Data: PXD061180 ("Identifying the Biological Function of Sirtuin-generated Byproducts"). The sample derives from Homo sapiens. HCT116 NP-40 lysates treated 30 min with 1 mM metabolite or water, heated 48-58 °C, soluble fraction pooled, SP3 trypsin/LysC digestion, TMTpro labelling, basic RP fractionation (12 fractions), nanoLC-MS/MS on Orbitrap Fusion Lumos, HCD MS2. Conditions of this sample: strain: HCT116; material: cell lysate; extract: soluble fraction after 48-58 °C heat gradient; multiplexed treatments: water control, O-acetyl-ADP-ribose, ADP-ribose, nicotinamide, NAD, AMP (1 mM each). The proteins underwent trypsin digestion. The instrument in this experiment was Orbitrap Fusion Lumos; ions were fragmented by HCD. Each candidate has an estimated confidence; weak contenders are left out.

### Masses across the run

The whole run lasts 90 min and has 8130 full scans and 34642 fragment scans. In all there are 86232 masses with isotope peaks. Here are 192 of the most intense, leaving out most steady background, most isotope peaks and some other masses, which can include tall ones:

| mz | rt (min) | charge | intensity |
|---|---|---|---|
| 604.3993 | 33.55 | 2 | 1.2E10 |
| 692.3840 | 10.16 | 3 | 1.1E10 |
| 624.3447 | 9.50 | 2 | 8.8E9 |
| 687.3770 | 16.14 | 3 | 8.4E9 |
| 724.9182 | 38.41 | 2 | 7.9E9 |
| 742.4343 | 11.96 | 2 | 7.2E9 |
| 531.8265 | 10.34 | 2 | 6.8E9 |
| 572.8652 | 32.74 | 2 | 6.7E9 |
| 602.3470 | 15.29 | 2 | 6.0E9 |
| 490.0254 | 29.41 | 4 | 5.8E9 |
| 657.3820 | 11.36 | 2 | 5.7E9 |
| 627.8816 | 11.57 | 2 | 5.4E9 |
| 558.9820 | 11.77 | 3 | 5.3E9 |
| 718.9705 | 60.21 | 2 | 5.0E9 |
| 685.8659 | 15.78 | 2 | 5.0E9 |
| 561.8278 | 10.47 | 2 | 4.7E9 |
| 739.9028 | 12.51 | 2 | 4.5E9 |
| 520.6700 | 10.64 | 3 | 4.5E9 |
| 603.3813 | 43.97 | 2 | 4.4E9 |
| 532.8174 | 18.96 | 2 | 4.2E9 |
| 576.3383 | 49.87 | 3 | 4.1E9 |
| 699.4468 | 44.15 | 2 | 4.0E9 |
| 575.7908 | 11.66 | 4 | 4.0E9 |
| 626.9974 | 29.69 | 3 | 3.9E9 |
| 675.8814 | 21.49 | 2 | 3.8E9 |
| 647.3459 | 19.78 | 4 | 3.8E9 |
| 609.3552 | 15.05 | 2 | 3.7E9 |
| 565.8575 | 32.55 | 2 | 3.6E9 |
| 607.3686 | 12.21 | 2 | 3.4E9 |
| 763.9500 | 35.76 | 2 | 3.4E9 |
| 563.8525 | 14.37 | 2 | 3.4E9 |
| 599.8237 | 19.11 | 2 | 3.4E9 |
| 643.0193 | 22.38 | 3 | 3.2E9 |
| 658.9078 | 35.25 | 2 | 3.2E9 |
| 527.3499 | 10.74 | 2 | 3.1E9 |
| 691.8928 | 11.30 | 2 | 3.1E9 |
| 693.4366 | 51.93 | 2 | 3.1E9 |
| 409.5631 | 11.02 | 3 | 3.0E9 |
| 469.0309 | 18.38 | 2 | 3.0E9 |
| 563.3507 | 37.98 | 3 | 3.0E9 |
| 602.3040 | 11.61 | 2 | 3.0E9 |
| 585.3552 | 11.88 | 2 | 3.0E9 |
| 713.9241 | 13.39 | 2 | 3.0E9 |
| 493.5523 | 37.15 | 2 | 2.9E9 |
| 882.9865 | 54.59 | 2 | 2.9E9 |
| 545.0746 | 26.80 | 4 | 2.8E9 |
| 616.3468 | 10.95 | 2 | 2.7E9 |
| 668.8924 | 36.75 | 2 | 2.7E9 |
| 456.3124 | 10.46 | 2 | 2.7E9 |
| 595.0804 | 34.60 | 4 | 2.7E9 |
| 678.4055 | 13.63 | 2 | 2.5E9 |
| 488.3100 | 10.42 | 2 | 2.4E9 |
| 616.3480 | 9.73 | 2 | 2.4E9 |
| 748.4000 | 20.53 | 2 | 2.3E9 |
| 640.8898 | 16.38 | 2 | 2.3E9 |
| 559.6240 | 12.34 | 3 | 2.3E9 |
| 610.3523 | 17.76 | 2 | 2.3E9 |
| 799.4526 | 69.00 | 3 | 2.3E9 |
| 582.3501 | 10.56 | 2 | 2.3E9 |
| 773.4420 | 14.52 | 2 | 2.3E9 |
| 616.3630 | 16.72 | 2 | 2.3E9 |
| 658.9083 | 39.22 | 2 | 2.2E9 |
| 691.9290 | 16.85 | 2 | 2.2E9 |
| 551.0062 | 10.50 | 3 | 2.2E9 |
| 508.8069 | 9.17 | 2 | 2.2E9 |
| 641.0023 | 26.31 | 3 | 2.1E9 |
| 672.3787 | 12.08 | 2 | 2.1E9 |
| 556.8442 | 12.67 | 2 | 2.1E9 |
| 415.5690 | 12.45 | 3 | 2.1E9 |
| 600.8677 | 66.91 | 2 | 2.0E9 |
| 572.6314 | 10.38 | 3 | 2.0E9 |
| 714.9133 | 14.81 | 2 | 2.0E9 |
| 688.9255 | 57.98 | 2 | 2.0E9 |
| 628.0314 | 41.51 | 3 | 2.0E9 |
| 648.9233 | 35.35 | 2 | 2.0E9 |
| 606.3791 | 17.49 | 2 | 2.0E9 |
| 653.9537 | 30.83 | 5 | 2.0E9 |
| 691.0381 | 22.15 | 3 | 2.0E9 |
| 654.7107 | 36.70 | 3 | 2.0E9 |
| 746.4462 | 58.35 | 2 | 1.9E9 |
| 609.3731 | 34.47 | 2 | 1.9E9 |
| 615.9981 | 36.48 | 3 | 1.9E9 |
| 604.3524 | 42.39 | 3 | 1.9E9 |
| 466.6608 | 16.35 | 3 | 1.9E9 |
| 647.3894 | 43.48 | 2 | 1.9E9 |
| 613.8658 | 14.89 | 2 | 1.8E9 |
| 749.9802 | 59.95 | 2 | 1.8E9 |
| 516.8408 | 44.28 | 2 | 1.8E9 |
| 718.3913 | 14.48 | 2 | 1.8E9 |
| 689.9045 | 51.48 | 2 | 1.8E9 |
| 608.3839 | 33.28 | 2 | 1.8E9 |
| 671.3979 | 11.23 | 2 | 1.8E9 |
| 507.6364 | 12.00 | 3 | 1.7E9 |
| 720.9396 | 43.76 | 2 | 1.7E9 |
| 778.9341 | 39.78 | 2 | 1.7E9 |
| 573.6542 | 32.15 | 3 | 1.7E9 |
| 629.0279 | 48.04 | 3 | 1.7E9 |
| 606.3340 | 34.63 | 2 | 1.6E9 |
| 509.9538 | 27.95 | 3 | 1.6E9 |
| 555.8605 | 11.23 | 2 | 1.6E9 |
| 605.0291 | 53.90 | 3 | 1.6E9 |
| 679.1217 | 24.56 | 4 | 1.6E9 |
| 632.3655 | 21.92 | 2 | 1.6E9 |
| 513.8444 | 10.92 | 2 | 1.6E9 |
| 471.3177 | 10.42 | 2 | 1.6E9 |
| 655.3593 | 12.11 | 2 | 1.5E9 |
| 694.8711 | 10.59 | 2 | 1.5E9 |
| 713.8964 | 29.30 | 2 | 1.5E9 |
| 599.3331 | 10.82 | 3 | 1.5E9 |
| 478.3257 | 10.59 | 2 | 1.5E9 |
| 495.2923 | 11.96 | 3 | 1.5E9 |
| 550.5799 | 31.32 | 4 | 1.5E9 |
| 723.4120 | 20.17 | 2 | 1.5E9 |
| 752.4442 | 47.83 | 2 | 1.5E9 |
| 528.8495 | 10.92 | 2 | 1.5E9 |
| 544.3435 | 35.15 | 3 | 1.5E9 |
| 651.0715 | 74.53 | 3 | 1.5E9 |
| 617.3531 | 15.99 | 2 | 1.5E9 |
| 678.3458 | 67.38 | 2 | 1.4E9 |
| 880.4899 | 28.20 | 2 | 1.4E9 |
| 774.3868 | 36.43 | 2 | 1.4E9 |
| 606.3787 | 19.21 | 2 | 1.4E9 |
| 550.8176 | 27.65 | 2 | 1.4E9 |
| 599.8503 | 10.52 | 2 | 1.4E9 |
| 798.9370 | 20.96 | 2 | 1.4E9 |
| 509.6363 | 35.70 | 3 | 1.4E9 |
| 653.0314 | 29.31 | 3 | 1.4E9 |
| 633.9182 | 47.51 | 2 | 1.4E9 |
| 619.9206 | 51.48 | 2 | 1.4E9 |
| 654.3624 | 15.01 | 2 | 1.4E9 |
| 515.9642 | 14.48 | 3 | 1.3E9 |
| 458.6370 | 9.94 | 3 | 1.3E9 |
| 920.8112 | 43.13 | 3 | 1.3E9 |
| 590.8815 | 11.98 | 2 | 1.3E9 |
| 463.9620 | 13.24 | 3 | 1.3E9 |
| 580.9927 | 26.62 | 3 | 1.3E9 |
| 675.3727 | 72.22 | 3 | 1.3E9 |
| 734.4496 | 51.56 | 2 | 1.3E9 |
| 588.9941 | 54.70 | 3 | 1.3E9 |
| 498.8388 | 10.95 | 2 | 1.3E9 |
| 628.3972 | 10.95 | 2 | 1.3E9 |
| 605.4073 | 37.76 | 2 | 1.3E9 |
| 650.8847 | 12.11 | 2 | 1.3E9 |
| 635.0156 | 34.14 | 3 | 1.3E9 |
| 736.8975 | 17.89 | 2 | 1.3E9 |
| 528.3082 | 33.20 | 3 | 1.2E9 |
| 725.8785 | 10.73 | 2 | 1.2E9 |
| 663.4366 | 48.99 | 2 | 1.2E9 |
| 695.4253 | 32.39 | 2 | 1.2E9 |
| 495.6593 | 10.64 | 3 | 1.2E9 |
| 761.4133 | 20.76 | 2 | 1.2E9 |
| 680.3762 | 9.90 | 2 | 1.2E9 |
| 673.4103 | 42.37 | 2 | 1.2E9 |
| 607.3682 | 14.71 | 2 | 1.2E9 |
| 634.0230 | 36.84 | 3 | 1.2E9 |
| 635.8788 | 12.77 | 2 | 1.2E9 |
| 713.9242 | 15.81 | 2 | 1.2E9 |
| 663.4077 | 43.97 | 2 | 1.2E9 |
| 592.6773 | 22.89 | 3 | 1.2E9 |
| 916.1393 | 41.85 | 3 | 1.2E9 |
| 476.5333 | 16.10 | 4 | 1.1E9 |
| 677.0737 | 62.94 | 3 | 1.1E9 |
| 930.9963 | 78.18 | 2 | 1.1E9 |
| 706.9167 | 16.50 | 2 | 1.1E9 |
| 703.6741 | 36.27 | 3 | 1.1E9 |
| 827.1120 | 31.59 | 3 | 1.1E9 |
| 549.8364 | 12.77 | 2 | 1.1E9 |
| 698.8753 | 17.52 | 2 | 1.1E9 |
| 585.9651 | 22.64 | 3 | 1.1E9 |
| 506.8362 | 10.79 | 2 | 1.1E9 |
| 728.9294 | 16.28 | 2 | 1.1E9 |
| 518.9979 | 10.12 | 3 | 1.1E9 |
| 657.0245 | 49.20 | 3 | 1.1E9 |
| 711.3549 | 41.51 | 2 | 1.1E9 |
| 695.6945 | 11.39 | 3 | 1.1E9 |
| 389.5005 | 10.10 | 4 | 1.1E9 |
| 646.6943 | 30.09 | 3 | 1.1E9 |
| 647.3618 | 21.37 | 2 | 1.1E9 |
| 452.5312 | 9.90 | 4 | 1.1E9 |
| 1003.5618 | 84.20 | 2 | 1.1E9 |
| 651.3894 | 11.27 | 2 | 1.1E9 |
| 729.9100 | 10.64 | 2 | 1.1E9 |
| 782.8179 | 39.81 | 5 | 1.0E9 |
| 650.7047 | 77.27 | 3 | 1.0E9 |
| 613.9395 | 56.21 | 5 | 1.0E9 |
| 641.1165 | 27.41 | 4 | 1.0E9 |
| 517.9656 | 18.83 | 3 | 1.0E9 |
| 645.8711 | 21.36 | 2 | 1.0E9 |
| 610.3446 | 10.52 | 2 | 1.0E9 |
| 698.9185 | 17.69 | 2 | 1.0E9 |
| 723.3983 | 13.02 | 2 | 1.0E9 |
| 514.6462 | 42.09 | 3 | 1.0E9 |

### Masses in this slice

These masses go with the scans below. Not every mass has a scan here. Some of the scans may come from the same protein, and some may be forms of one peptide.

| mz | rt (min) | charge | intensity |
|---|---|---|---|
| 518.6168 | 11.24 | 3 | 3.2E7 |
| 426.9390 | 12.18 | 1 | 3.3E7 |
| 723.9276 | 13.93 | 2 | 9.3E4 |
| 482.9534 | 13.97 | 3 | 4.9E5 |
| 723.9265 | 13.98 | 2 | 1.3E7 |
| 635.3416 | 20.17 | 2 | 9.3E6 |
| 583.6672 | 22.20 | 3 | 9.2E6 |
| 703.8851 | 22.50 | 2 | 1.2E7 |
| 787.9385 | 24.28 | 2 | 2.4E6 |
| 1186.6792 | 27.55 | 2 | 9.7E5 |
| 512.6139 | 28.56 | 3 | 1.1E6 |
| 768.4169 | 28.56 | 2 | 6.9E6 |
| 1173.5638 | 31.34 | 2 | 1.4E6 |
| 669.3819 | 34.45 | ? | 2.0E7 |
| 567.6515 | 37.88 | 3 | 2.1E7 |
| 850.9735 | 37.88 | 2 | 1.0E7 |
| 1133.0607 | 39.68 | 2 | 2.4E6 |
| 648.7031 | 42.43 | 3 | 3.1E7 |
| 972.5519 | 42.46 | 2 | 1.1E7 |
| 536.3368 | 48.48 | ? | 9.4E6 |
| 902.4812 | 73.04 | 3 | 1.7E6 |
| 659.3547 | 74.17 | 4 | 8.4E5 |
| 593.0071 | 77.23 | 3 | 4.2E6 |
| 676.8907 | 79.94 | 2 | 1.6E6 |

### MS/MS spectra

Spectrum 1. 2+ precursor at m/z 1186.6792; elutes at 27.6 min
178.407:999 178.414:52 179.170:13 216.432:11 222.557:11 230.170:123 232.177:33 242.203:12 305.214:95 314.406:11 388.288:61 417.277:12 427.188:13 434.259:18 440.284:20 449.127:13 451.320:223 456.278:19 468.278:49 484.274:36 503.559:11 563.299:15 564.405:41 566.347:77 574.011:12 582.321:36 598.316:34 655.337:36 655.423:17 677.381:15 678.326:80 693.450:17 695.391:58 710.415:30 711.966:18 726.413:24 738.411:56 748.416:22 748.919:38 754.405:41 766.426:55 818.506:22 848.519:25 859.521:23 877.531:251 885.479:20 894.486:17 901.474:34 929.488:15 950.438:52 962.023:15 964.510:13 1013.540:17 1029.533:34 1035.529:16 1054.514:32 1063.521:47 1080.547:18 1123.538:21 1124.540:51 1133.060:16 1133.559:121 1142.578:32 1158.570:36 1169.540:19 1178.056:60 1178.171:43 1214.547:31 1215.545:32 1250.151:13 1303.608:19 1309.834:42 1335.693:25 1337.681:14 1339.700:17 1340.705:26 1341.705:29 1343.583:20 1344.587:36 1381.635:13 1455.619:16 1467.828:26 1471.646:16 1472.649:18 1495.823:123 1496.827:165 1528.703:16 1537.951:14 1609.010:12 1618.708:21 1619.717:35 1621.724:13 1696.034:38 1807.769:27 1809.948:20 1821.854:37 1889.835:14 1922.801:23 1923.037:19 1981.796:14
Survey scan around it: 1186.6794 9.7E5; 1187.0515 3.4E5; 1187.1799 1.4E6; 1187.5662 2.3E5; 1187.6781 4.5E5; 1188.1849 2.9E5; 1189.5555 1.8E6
Call: (+304.21)-EEDSANLK(+304.21)PSELK(+304.21) [0.99]
Peaks accounted for: y5 877.531, y1 451.320, b8 iso1 1496.827, b8 1495.823, whole tag 305.214, b3 678.326, b6 950.438, b7 1063.521, precursor-NH3++ 1178.171, y6 1309.834, y2 564.405, b8++ iso1 748.919, a8 1467.828, y5-H2O 859.521, b8++ 748.416, b1 434.259, y7++ 711.966, y6++ 655.423, y3 693.450, a7 1035.529, b2 563.299

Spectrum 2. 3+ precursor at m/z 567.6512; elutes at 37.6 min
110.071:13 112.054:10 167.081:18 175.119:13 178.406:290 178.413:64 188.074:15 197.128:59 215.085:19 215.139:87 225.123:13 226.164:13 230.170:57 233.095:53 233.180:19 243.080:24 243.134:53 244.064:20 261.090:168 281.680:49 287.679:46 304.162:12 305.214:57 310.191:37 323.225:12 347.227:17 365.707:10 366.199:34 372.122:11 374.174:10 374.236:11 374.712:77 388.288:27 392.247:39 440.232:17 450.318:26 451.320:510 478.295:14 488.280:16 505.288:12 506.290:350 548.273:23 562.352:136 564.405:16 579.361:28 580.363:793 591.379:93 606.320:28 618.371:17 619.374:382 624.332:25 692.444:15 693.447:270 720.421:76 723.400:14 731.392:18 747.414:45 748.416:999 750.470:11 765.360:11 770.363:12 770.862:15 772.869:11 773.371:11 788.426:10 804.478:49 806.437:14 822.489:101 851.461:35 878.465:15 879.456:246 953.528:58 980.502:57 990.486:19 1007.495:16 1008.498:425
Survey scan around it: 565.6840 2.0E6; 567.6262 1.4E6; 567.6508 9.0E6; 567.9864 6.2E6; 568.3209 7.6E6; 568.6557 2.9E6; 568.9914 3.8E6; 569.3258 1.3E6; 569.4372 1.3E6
Call: (+304.21)-SNLEMEIEK(+304.21) [0.99]
Peaks accounted for: b4 748.416, y2 580.363, y1 451.320, b6 1008.498, b3 619.374, b2 506.290, y3 693.447, b5 879.456, internal EM 261.090, y2-H2O 562.352, y4 822.489, a3 591.379, internal LE-CO 215.139, a4 720.421, y5 953.528, whole tag 305.214, a6 980.502, internal EM-CO 233.095, internal LE 243.134, y2-H2O++ 281.680, y4-H2O 804.478, b1 392.247, a5 851.461, internal EM-H2O 243.080, b6-H2O 990.486, b4-NH3 731.392, y3++ 347.227, b2-H2O 488.280, a2 478.295, y1++ 226.164, internal LE-H2O 225.123, internal LEM 374.174

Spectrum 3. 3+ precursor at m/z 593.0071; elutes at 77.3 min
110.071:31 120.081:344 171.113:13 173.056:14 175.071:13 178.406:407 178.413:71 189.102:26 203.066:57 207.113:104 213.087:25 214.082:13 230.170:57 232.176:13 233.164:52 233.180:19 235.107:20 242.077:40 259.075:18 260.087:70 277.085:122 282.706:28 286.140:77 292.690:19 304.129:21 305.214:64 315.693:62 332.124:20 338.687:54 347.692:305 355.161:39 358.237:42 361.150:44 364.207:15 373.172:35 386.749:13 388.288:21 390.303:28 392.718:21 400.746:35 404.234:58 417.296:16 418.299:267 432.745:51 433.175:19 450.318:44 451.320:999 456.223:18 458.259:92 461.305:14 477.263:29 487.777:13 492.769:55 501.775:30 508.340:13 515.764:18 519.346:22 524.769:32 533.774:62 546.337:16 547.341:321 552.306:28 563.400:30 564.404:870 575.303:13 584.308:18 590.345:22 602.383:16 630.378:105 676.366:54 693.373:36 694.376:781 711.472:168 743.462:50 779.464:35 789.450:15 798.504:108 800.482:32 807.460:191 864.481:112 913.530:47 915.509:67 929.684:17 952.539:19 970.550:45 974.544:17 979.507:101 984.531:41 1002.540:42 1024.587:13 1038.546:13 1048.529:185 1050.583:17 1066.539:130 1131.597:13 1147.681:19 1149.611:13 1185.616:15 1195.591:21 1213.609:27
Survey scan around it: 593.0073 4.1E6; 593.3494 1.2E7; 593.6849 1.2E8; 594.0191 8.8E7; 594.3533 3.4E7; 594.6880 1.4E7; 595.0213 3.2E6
Call: (+304.21)-LEM(+15.99)LGDSFLK(+304.21) [0.99]
Peaks accounted for: y1 451.320, y2 564.404, b3 694.376, imm(F) 120.081, b2 547.341, b1 418.299, b4 807.460, b7-H2O 1048.529, y3 711.472, b7 1066.539, internal EM(+15.99) 277.085, b5 864.481, y4 798.504, b3-CH4SO 630.378, internal SF-CO 207.113, b6 979.507, internal LGD 286.140, internal GDS 260.087, b6-CH4SO 915.509, whole tag 305.214, internal DS 203.066, b3-H2O 676.366, b4-CH4SO 743.462, y5 913.530, y6 970.550, b7-CH4SO 1002.540, internal GDS-H2O 242.077, internal LGDS 373.172, a4 779.464, b5-CH4SO 800.482, y6-NH3++ 477.263, y2++ 282.706, a1 390.303, b8 1213.609, a2 519.346, b8-H2O 1195.591, internal SF 235.107, internal M(+15.99)LGD 433.175, y6-H2O 952.539, internal EM(+15.99)-H2O 259.075, a8 1185.616, b4-H2O 789.450, internal GD 173.056, a7 1038.546, internal DS-CO 175.071, b8-CH4SO 1149.611, internal LG 171.113

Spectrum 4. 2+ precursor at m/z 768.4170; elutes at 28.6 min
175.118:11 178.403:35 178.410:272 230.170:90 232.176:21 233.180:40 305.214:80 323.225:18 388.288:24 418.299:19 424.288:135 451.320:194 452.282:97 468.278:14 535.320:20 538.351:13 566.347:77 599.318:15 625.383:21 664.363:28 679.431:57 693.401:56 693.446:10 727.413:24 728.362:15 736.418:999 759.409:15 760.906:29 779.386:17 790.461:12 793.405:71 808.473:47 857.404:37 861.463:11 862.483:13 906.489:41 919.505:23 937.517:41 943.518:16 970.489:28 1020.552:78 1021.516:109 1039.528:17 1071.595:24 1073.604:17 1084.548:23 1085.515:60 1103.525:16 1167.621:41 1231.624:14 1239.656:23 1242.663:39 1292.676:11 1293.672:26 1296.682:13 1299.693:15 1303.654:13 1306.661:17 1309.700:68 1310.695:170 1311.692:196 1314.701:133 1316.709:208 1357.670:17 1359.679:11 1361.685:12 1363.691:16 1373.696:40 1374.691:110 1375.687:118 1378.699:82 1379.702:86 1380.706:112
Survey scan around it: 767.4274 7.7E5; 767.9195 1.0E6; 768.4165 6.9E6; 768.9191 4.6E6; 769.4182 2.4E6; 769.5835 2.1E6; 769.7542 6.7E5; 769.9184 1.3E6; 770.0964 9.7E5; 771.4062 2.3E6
Call: (+304.21)-FM(+15.99)EDIEK(+304.21) [0.90]
Peaks accounted for: precursor-CH4SO++ 736.418, y1 451.320, a1 424.288, b6-CH4SO 1021.516, b1 452.282, whole tag 305.214, y6-CH4SO 1020.552, b6 1085.515, y4 808.473, y5 937.517, b3-CH4SO 664.363, y6 1084.548, y5-H2O 919.505, b2-CH4SO 535.320, b4-CH4SO 779.386, b3 728.362, b2 599.318, precursor-H2O++ 759.409, y4-H2O 790.461, y3 693.446

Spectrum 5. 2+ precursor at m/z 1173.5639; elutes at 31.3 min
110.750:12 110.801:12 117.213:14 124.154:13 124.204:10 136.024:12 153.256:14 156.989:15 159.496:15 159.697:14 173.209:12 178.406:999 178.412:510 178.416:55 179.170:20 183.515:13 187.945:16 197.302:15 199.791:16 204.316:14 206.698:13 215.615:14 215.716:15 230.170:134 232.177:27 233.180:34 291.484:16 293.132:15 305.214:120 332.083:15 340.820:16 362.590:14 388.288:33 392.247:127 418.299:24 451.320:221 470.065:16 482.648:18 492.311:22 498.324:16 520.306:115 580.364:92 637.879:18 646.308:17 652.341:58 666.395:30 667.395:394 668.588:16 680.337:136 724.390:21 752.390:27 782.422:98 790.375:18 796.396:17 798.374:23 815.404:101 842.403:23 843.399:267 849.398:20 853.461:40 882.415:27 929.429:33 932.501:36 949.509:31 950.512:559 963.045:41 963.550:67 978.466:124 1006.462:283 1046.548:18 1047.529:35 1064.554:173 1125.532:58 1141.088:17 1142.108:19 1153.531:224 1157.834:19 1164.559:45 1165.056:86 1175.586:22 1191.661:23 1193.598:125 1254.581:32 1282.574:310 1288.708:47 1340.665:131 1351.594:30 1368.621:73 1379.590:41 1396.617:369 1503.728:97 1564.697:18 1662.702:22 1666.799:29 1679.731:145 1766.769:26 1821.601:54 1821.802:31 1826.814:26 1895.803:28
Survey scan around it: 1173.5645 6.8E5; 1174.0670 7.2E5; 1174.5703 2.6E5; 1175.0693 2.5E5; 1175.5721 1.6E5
Call: (+304.21)-SQC(+57.02)YYFENPADSEK(+304.21) [0.99]
Peaks accounted for: y6 950.512, y3 667.395, b8 1396.617, b7 1282.574, b5 1006.462, b4 843.399, b6 1153.531, y1 451.320, y7 1064.554, b11 1679.731, b3 680.337, y9 1340.665, b1 392.247, y8 1193.598, a5 978.466, whole tag 305.214, b2 520.306, a4 815.404, y4 782.422, y10 1503.728, y2 580.364, precursor-NH3++ 1165.056, a8 1368.621, a3 652.341, a6 1125.532, precursor-H2O++ 1164.559, b8-NH3 1379.590, y5 853.461, y6-H2O 932.501, y7-NH3 1047.529, a7 1254.581, y11 1666.799, b13 1895.803, y12 1826.814, b12 1766.769, a2 492.311, b11-NH3 1662.702, y8-H2O 1175.586, y7-H2O 1046.548, b10 1564.697

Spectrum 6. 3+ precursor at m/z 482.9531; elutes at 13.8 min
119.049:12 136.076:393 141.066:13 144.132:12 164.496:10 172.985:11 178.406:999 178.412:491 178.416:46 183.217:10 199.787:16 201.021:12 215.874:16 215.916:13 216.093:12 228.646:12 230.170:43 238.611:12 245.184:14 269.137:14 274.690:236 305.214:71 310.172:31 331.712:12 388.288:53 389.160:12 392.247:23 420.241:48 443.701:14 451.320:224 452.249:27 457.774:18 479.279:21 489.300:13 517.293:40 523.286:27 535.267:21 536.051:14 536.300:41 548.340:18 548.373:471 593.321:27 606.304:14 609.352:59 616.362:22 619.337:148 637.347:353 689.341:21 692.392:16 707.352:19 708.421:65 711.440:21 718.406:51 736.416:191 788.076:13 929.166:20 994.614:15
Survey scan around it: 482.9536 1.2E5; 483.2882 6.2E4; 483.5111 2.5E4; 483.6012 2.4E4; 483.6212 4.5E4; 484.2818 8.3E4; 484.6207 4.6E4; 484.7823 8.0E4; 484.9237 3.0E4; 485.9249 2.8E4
Call: (+304.21)-SSGTVYPK(+304.21) [0.99]
Peaks accounted for: y2 548.373, imm(Y) 136.076, b4 637.347, y2++ 274.690, y1 451.320, b5 736.416, b4-H2O 619.337, whole tag 305.214, a5 708.421, a4 609.352, b5-H2O 718.406, b3 536.300, b1 392.247, b2 479.279, y3 711.440

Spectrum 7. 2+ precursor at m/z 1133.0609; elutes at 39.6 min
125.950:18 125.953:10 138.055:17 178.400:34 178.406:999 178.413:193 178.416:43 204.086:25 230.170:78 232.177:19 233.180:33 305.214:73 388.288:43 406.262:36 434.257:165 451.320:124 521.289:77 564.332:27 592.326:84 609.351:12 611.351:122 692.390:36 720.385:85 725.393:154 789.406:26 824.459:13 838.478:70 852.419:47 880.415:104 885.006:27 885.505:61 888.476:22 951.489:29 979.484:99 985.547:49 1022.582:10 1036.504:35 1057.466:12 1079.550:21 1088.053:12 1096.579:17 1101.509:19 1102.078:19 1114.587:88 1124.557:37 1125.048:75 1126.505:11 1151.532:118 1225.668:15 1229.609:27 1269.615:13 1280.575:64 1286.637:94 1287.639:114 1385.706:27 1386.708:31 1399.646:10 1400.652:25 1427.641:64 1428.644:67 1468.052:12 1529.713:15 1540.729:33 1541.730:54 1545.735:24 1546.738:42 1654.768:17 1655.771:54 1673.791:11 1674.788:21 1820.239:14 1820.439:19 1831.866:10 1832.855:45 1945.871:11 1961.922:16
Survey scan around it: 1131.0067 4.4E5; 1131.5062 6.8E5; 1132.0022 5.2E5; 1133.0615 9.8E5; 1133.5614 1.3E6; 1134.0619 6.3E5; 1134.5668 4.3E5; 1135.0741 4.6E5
Call: (+304.21)-ESAQC(+57.02)VGDEFLNC(+57.02)K(+304.21) [0.99]
Peaks accounted for: b1 434.257, y3 725.393, y1 451.320, y2 611.351, b8 1151.532, y8 iso1 1287.639, b5 880.415, b6 979.484, y8 1286.637, y6 1114.587, b4 720.385, b3 592.326, b2 521.289, whole tag 305.214, y4 838.478, b10 iso1 1428.644, b9 1280.575, b10 1427.641, y11-H2O 1655.771, b11 iso1 1541.730, y5 985.547, a5 852.419, y10 iso1 1546.738, precursor-NH3++ 1124.557, a1 406.262, a4 692.390, b7 1036.504, b11 1540.729, y9 iso1 1386.708, a6 951.489, y7 1229.609, y9 1385.706, a3 564.332, y10 1545.735, y11 iso1 1674.788, y6-H2O 1096.579, b12 1654.768, y8-NH3 1269.615, y11 1673.791, y13 1831.866, a10 1399.646

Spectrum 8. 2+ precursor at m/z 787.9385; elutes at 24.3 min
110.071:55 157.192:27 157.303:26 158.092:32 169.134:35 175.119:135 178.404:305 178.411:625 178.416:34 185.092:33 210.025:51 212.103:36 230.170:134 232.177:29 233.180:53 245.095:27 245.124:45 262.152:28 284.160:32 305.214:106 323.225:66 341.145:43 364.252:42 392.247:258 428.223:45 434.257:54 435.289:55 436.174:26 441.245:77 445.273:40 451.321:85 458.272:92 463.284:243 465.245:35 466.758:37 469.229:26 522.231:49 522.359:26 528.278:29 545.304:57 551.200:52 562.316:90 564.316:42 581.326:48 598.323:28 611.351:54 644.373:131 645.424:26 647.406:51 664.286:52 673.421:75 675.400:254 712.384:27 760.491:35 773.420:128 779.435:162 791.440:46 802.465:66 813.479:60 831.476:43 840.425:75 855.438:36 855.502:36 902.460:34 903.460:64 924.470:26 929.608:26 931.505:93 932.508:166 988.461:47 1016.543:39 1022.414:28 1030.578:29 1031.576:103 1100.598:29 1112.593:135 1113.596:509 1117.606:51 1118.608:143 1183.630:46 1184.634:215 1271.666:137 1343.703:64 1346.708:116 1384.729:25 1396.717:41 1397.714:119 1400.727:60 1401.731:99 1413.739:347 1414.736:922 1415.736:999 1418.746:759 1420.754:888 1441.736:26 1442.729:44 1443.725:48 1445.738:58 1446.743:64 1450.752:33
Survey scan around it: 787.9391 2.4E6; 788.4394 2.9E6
Call: (+304.21)-SAPIEEVSPVSR [0.99]
Peaks accounted for: b1 392.247, b2 463.284, y1 175.119, y10 1112.593, y6 644.373, y7 773.420, whole tag 305.214, b6 931.505, y4 458.272, y4-NH3 441.245, b4 673.421, b5 802.465, y5 545.304, a2 435.289, b8 1117.606, y11 1183.630, y2-NH3 245.124, a1 364.252, b2-H2O 445.273, y8 902.460, y1-NH3 158.092, b7 1030.578, y5-NH3 528.278, y2 262.152, a4 645.424

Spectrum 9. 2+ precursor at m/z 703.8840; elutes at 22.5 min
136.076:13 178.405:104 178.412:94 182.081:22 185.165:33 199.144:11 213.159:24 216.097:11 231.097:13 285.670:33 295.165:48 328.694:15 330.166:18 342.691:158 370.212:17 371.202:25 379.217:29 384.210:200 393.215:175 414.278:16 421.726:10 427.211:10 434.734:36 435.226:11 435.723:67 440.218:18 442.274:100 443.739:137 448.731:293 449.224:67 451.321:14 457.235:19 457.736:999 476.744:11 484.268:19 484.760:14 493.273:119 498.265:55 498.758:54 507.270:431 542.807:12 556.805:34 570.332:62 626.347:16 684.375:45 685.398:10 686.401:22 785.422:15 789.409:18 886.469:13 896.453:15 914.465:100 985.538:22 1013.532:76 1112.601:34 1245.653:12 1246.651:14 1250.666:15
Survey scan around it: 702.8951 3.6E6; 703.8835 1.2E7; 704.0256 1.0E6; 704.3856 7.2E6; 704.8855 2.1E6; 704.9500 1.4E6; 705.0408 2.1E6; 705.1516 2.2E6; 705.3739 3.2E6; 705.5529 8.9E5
Call: (+304.21)-HQNTEVVLY [0.99]
Peaks accounted for: b5++ 457.736, b6++ 507.270, b5-H2O++ 448.731, b4-H2O++ 384.210, b4++ 393.215, b5 914.465, b1 442.274, b6 1013.532, b5-NH3++ 449.224, b2 570.332, b6-H2O++ 498.265, b6-NH3++ 498.758, y2 295.165, b3 684.375, b7++ 556.805, b7 1112.601, internal VL-CO 185.165, internal VL 213.159, y1 182.081, a6 985.538, internal TEV 330.166, a1 414.278, b5-H2O 896.453, b4 785.422, internal TE 231.097, a5 886.469, imm(Y) 136.076, internal NT 216.097, internal VV 199.144

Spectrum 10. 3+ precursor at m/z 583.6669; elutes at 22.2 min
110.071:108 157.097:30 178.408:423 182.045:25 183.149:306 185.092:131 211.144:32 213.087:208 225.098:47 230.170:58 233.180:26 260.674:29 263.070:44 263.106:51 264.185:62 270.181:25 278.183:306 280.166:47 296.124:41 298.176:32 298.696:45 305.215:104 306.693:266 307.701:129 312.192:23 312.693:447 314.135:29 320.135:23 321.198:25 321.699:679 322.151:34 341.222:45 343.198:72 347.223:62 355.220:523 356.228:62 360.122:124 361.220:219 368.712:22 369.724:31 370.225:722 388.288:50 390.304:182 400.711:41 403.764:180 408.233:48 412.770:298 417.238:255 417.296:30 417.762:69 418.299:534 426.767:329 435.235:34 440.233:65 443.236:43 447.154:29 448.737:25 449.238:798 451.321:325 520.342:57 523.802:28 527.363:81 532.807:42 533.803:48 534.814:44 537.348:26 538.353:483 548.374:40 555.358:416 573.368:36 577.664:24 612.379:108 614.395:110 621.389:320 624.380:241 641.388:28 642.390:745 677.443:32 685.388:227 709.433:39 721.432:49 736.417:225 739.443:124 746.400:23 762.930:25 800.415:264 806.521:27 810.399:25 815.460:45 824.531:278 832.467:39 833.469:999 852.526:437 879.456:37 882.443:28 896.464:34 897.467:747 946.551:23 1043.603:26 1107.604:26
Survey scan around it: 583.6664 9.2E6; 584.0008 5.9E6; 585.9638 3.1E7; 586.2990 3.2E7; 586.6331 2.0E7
Call: (+304.21)-IHSPIPDM(+15.99)SK(+304.21) [0.99]
Peaks accounted for: y5-CH4SO 833.469, y5++ 449.238, y5 897.467, b3 642.390, b4++ 370.225, b3++ 321.699, b1 418.299, y2 538.353, b3-H2O++ 312.693, b5 852.526, b2 555.358, b5++ 426.767, y1 451.321, y3-CH4SO 621.389, b2++ 278.183, internal PI-CO 183.149, a5 824.531, y4 800.415, y5-CH4SO++ 417.238, b3-H2O 624.380, y3 685.388, y4-CH4SO 736.417, b4-H2O++ 361.220, internal PD 213.087, a1 390.304, internal SP 185.092, internal PDM(+15.99) 360.122, b4 739.443, a3 614.395, imm(H) 110.071, whole tag 305.215, a2 527.363, y3++ 343.198, b5-H2O++ 417.762, y5-H2O++ 440.233, y2-H2O 520.342, b4-H2O 721.432, internal HS 225.098, internal SPI-H2O 280.166, internal DM(+15.99) 263.070, b7++ 532.807, y4++ 400.711, y5-H2O 879.456, internal HSPI 435.235, internal HSP 322.151, internal PI 211.144, internal SPI 298.176, internal SP-CO 157.097, y2-H2O++ 260.674, internal PDM(+15.99)S 447.154, b7-H2O++ 523.802, b2-H2O 537.348, y7 1107.604, y7-CH4SO 1043.603, precursor-H2O+++ 577.664, y6-CH4SO 946.551, y4-CH4SO++ 368.712

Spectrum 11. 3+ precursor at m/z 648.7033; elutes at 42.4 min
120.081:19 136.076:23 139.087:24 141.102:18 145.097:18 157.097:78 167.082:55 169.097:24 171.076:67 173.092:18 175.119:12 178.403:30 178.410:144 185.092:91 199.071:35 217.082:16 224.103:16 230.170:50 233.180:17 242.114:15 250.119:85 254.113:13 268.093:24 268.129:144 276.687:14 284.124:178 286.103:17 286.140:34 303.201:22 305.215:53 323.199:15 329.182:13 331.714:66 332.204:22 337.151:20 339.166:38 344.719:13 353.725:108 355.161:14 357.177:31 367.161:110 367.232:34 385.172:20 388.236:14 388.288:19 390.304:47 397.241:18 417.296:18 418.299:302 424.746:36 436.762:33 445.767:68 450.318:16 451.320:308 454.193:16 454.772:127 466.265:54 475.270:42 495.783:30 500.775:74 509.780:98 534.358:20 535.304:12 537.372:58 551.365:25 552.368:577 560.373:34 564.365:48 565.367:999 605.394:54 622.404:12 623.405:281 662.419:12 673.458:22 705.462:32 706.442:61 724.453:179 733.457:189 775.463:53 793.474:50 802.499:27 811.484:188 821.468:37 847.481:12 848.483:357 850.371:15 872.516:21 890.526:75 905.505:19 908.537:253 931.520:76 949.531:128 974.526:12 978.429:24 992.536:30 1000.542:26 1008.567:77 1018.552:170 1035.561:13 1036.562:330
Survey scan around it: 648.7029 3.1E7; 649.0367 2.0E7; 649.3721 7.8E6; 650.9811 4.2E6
Call: (+304.21)-LFPADTSPSTATK(+304.21) [0.99]
Peaks accounted for: b2 565.367, y2 552.368, b5 848.483, b7 1036.562, y1 451.320, b1 418.299, y3 623.405, y6 908.537, b4 733.457, y5 811.484, y4 724.453, internal PAD 284.124, b7-H2O 1018.552, internal TSP-H2O 268.129, b6 949.531, y6++ 454.772, y4-H2O++ 353.725, internal SP 185.092, internal SP-CO 157.097, a7 1008.567, b6-H2O 931.520, y6-H2O 890.526, y6-H2O++ 445.767, y4-H2O 706.442, a2 537.372, internal SP-H2O 167.082, y3-H2O 605.394, whole tag 305.215, y5-H2O 793.474, a1 390.304, internal DT-H2O 199.071, internal TSP 286.140, a4 705.462, internal PSTA 357.177, internal PA 169.097, y3-H2O++ 303.201, internal PADT 385.172, y2-H2O 534.358, imm(F) 120.081, internal TA 173.092, y5-H2O++ 397.241, internal PA-CO 141.102, internal TA-CO 145.097, internal DT 217.082, y2++ 276.687, b3 662.419

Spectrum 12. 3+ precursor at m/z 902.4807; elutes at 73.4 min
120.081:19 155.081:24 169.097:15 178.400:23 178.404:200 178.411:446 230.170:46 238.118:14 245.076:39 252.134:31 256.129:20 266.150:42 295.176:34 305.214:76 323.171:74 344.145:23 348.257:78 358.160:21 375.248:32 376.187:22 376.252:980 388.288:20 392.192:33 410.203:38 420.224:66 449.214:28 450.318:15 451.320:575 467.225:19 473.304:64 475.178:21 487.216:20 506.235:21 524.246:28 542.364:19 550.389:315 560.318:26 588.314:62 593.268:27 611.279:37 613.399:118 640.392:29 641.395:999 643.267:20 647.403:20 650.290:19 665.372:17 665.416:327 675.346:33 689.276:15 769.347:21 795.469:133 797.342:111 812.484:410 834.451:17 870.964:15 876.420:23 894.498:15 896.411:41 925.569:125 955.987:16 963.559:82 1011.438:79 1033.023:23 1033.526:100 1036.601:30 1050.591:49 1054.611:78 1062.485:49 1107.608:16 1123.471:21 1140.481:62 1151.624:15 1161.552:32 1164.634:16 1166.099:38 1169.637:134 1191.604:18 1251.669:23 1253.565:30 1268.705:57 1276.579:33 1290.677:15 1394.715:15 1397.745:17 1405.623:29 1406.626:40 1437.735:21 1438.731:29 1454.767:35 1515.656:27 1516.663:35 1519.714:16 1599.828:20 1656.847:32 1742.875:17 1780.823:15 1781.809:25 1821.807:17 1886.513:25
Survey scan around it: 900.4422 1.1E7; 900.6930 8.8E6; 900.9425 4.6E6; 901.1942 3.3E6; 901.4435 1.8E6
Call: (+304.21)-APPAPGPASGGSGEVDELFDVK(+304.21) [0.99]
Peaks accounted for: b4 641.395, b1 376.252, y1 451.320, y4 812.484, y3 665.416, y2 550.389, y7 1169.637, b6 795.469, y5 925.569, a4 613.399, b8 963.559, y6 1054.611, a1 348.257, whole tag 305.214, internal PAPG 323.171, internal PPAPG 420.224, b2 473.304, y8 1268.705, b9 1050.591, internal PPA 266.150, internal DE 245.076, internal PGPAS 410.203, y10 1454.767, internal PGP 252.134, y6-H2O 1036.601, b14 iso1 1438.731, internal PG 155.081, b12 1251.669, internal EVD 344.145, y18++ 1033.023, internal LFD 376.187, b14 1437.735, internal DEL 358.160, y3-H2O 647.403, internal PAS 256.129, internal PGPASG 467.225, imm(F) 120.081, a3 542.364, y14 1742.875, y9 1397.745, b10 1107.608, b11 1164.634, y16++ 955.987, b13-H2O 1290.677, y7-H2O 1151.624, internal PA 169.097, internal PAS-H2O 238.118

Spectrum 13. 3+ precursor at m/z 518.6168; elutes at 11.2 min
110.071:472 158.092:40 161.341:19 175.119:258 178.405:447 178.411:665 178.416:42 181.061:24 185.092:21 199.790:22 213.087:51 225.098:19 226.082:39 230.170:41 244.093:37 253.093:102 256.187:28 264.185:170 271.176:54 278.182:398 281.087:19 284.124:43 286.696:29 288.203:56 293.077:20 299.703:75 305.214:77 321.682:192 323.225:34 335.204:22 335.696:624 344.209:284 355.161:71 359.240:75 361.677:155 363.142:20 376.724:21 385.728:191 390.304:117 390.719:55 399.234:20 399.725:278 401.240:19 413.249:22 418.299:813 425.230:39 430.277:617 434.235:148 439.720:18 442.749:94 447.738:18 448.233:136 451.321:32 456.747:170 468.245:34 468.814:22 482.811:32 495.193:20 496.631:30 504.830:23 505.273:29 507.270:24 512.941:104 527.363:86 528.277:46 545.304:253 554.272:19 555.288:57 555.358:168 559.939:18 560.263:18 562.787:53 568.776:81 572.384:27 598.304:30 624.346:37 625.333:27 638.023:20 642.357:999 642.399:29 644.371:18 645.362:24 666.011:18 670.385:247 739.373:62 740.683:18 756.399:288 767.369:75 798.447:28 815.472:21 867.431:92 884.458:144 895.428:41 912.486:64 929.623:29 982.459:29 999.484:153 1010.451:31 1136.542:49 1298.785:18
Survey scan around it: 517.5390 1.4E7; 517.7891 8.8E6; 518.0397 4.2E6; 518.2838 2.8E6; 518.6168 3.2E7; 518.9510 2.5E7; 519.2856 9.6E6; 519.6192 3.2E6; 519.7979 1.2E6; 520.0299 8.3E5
Call: (+304.21)-LHDQNPDAALR [0.99]
Peaks accounted for: y6 642.357, b1 418.299, b3++ 335.696, y4 430.277, imm(H) 110.071, b2++ 278.182, y7 756.399, b4++ 399.725, y1 175.119, y5 545.304, b3 670.385, y6++ 321.682, b5++ 456.747, b2 555.358, y9 999.484, y8 884.458, b5-NH3++ 448.233, a1 390.304, precursor-NH3+++ 512.941, internal HD 253.093, y8-NH3 867.431, a2 527.363, y10++ 568.776, whole tag 305.214, y3 359.240, internal PDAA 355.161, b5 912.486, y7-NH3 739.373, y2 288.203, b4-H2O++ 390.719, y2-NH3 271.176, b7++ 562.787, internal PD 213.087, y10 1136.542, y5-NH3 528.277, internal PDA 284.124, y1-NH3 158.092, y6-H2O 624.346, internal DQ 244.093, internal PDAAL 468.245, b8++ 598.304, y9-NH3 982.459, b6++ 505.273, b4 798.447, y6-NH3 625.333, y4-NH3 413.249, internal PD-CO 185.092, internal HDQN 495.193, internal HD-CO 225.098, b7-NH3++ 554.272, b5-H2O++ 447.738, y10-NH3++ 560.263

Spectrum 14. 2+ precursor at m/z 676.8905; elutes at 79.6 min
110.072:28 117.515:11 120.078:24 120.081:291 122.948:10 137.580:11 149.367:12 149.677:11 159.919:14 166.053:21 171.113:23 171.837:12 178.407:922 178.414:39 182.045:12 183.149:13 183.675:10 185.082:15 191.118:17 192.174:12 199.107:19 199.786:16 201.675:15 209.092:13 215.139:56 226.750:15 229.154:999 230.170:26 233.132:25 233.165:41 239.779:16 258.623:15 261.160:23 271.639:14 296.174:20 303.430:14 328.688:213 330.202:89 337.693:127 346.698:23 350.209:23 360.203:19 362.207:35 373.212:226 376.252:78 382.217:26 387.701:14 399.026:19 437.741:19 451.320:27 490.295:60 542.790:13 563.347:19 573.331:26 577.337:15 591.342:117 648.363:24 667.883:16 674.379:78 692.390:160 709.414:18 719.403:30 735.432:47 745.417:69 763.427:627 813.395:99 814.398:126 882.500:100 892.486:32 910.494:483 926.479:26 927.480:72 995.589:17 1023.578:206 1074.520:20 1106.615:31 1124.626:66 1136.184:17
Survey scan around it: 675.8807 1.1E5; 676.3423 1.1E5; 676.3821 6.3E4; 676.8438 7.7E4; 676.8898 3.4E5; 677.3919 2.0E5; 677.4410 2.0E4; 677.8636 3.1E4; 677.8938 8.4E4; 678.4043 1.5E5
Call: (+304.21)-ANTTAFLTPL [0.99]
Peaks accounted for: y2 229.154, b5 763.427, b6 910.494, imm(F) 120.081, b7 1023.578, b4 692.390, b3 591.342, a6 882.500, y3 330.202, b4-H2O 674.379, b1 376.252, b5-H2O 745.417, b8 1124.626, b2 490.295, internal LT 215.139, a5 735.432, internal FL-CO 233.165, internal FLT 362.207, b6-H2O 892.486, b8-H2O 1106.615, b3-H2O 573.331, internal TP-CO 171.113, internal FL 261.160, internal TP 199.107, a3 563.347, a7 995.589, precursor-H2O++ 667.883

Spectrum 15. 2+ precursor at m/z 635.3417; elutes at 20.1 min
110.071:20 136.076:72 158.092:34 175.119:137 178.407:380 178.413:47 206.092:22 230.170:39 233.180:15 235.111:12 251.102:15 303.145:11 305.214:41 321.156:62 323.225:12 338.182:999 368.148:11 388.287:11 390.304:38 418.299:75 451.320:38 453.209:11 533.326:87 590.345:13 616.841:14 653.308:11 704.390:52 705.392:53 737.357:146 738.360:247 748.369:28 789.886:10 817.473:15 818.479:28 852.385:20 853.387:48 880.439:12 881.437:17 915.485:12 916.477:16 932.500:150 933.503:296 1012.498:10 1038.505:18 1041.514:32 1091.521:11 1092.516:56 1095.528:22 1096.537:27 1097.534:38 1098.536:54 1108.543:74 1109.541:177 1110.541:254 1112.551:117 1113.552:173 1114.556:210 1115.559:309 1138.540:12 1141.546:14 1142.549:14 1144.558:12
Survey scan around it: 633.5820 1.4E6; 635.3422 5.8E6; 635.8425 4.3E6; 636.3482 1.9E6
Call: (+304.21)-IDGNLDYR [0.99]
Peaks accounted for: y2 338.182, b6 932.500, y6 737.357, y1 175.119, b2 533.326, b1 418.299, imm(Y) 136.076, y2-NH3 321.156, b4 704.390, whole tag 305.214, a1 390.304, y1-NH3 158.092, y7 852.385, b5 817.473, b3 590.345, y3 453.209

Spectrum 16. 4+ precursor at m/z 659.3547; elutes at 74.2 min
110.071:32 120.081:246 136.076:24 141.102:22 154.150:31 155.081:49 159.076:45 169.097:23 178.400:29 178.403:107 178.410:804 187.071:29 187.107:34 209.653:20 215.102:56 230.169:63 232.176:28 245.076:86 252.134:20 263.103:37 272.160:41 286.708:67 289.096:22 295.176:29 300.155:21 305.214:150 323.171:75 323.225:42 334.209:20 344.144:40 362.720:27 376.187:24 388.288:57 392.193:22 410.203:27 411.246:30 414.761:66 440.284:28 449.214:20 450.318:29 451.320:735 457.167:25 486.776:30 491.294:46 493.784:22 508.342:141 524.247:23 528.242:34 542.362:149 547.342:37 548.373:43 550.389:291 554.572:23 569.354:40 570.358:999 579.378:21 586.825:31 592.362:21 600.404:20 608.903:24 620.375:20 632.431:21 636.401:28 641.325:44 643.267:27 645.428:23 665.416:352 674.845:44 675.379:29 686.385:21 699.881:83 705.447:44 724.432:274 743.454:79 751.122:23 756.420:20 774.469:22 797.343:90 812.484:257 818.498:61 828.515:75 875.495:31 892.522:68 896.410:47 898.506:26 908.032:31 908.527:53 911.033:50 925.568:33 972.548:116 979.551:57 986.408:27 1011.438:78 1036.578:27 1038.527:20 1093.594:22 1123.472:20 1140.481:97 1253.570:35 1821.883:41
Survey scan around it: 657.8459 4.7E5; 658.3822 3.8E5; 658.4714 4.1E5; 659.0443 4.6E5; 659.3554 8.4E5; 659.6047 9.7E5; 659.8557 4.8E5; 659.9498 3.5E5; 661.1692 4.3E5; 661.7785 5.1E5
Compared with scan 12, this peptide measures about 71.03 Da lighter. Shared peaks include scan 12's y1, y2, y3, y4 and y5. Moved by the same mass: that scan's b4 to 570.358 (b3 here), b6 to 724.432 (b5 here), b8 to 892.522 (b7 here), b9 to 979.551 (b8 here), b10 to 1036.578 (b9 here).
Call: (+304.21)-PPAPGPASGGSGEVDELFDVK(+304.21) [0.99]
Peaks accounted for: b3 570.358, y1 451.320, y3 665.416, y2 550.389, b5 724.432, y4 812.484, imm(F) 120.081, whole tag 305.214, a3 542.362, internal DE 245.076, internal PAPG 323.171, b7 892.522, b8 979.551, internal VD 215.102, internal PG 155.081, internal AS 159.076, internal EVD 344.144, internal FD 263.103, internal VD-CO 187.107, y5 925.568, internal GE 187.071, internal PGPAS 410.203, b9 1036.578, internal LFD 376.187, internal PA 169.097, internal PA-CO 141.102, b10 1093.594, internal PGP 252.134

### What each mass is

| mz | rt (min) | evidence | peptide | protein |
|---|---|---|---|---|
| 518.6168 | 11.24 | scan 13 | (+304.21)-LHDQNPDAALR | COPE |
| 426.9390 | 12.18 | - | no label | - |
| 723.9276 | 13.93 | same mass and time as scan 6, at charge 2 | (+304.21)-SSGTVYPK(+304.21) | CD2AP |
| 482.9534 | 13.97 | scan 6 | (+304.21)-SSGTVYPK(+304.21) | CD2AP |
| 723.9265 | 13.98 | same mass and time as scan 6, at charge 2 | (+304.21)-SSGTVYPK(+304.21) | CD2AP |
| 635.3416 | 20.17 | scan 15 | (+304.21)-IDGNLDYR | CTR9 |
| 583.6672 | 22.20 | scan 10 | (+304.21)-IHSPIPDM(+15.99)SK(+304.21) | ZCCHC8 |
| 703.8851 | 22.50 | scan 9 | (+304.21)-HQNTEVVLY | CTR9 |
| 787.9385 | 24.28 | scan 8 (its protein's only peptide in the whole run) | (+304.21)-SAPIEEVSPVSR | EPS8L2 (rests on one peptide) |
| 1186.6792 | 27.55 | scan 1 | (+304.21)-EEDSANLK(+304.21)PSELK(+304.21) | CD2AP |
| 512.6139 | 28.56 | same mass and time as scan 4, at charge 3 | (+304.21)-FM(+15.99)EDIEK(+304.21) | DICER1 |
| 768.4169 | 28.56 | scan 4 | (+304.21)-FM(+15.99)EDIEK(+304.21) | DICER1 |
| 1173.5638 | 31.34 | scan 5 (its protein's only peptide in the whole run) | (+304.21)-SQC(+57.02)YYFENPADSEK(+304.21) | PANK2 (rests on one peptide) |
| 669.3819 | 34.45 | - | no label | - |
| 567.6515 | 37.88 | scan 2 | (+304.21)-SNLEMEIEK(+304.21) | CD2AP |
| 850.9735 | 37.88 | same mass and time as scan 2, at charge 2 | (+304.21)-SNLEMEIEK(+304.21) | CD2AP |
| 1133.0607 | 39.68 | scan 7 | (+304.21)-ESAQC(+57.02)VGDEFLNC(+57.02)K(+304.21) | SNX8 |
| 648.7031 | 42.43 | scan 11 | (+304.21)-LFPADTSPSTATK(+304.21) | ZCCHC8 |
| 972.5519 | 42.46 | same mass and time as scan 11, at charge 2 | (+304.21)-LFPADTSPSTATK(+304.21) | ZCCHC8 |
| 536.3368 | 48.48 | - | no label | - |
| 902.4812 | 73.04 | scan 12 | (+304.21)-APPAPGPASGGSGEVDELFDVK(+304.21) | COPE |
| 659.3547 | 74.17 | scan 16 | (+304.21)-PPAPGPASGGSGEVDELFDVK(+304.21) | COPE |
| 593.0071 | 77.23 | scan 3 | (+304.21)-LEM(+15.99)LGDSFLK(+304.21) | DICER1 |
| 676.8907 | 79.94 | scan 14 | (+304.21)-ANTTAFLTPL | CD2AP |

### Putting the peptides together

- Scans 1, 2, 6 and 14: 4 peptides of CD2-associated protein (CD2AP, Q9Y5K6). These scans cover residues 404-411, 524-536, 558-567 and 623-631 of its 639 residues.
- Scans 3 and 4: 2 peptides of Endoribonuclease Dicer (DICER1, Q9UPY3). These scans cover residues 896-902 and 1315-1324 of its 1922 residues.
- Scans 9 and 15: 2 peptides of RNA polymerase-associated protein CTR9 homolog (CTR9, Q6PD62). These scans cover residues 69-76 and 714-722 of its 1173 residues.
- Scans 10 and 11: 2 peptides of Zinc finger CCHC domain-containing protein 8 (ZCCHC8, Q6NZY4). These scans cover residues 643-665 of its 707 residues.
- Scans 12, 13 and 16: 3 peptides of Coatomer subunit epsilon (COPE, O14579). These scans cover residues 2-23 and 128-138 of its 308 residues.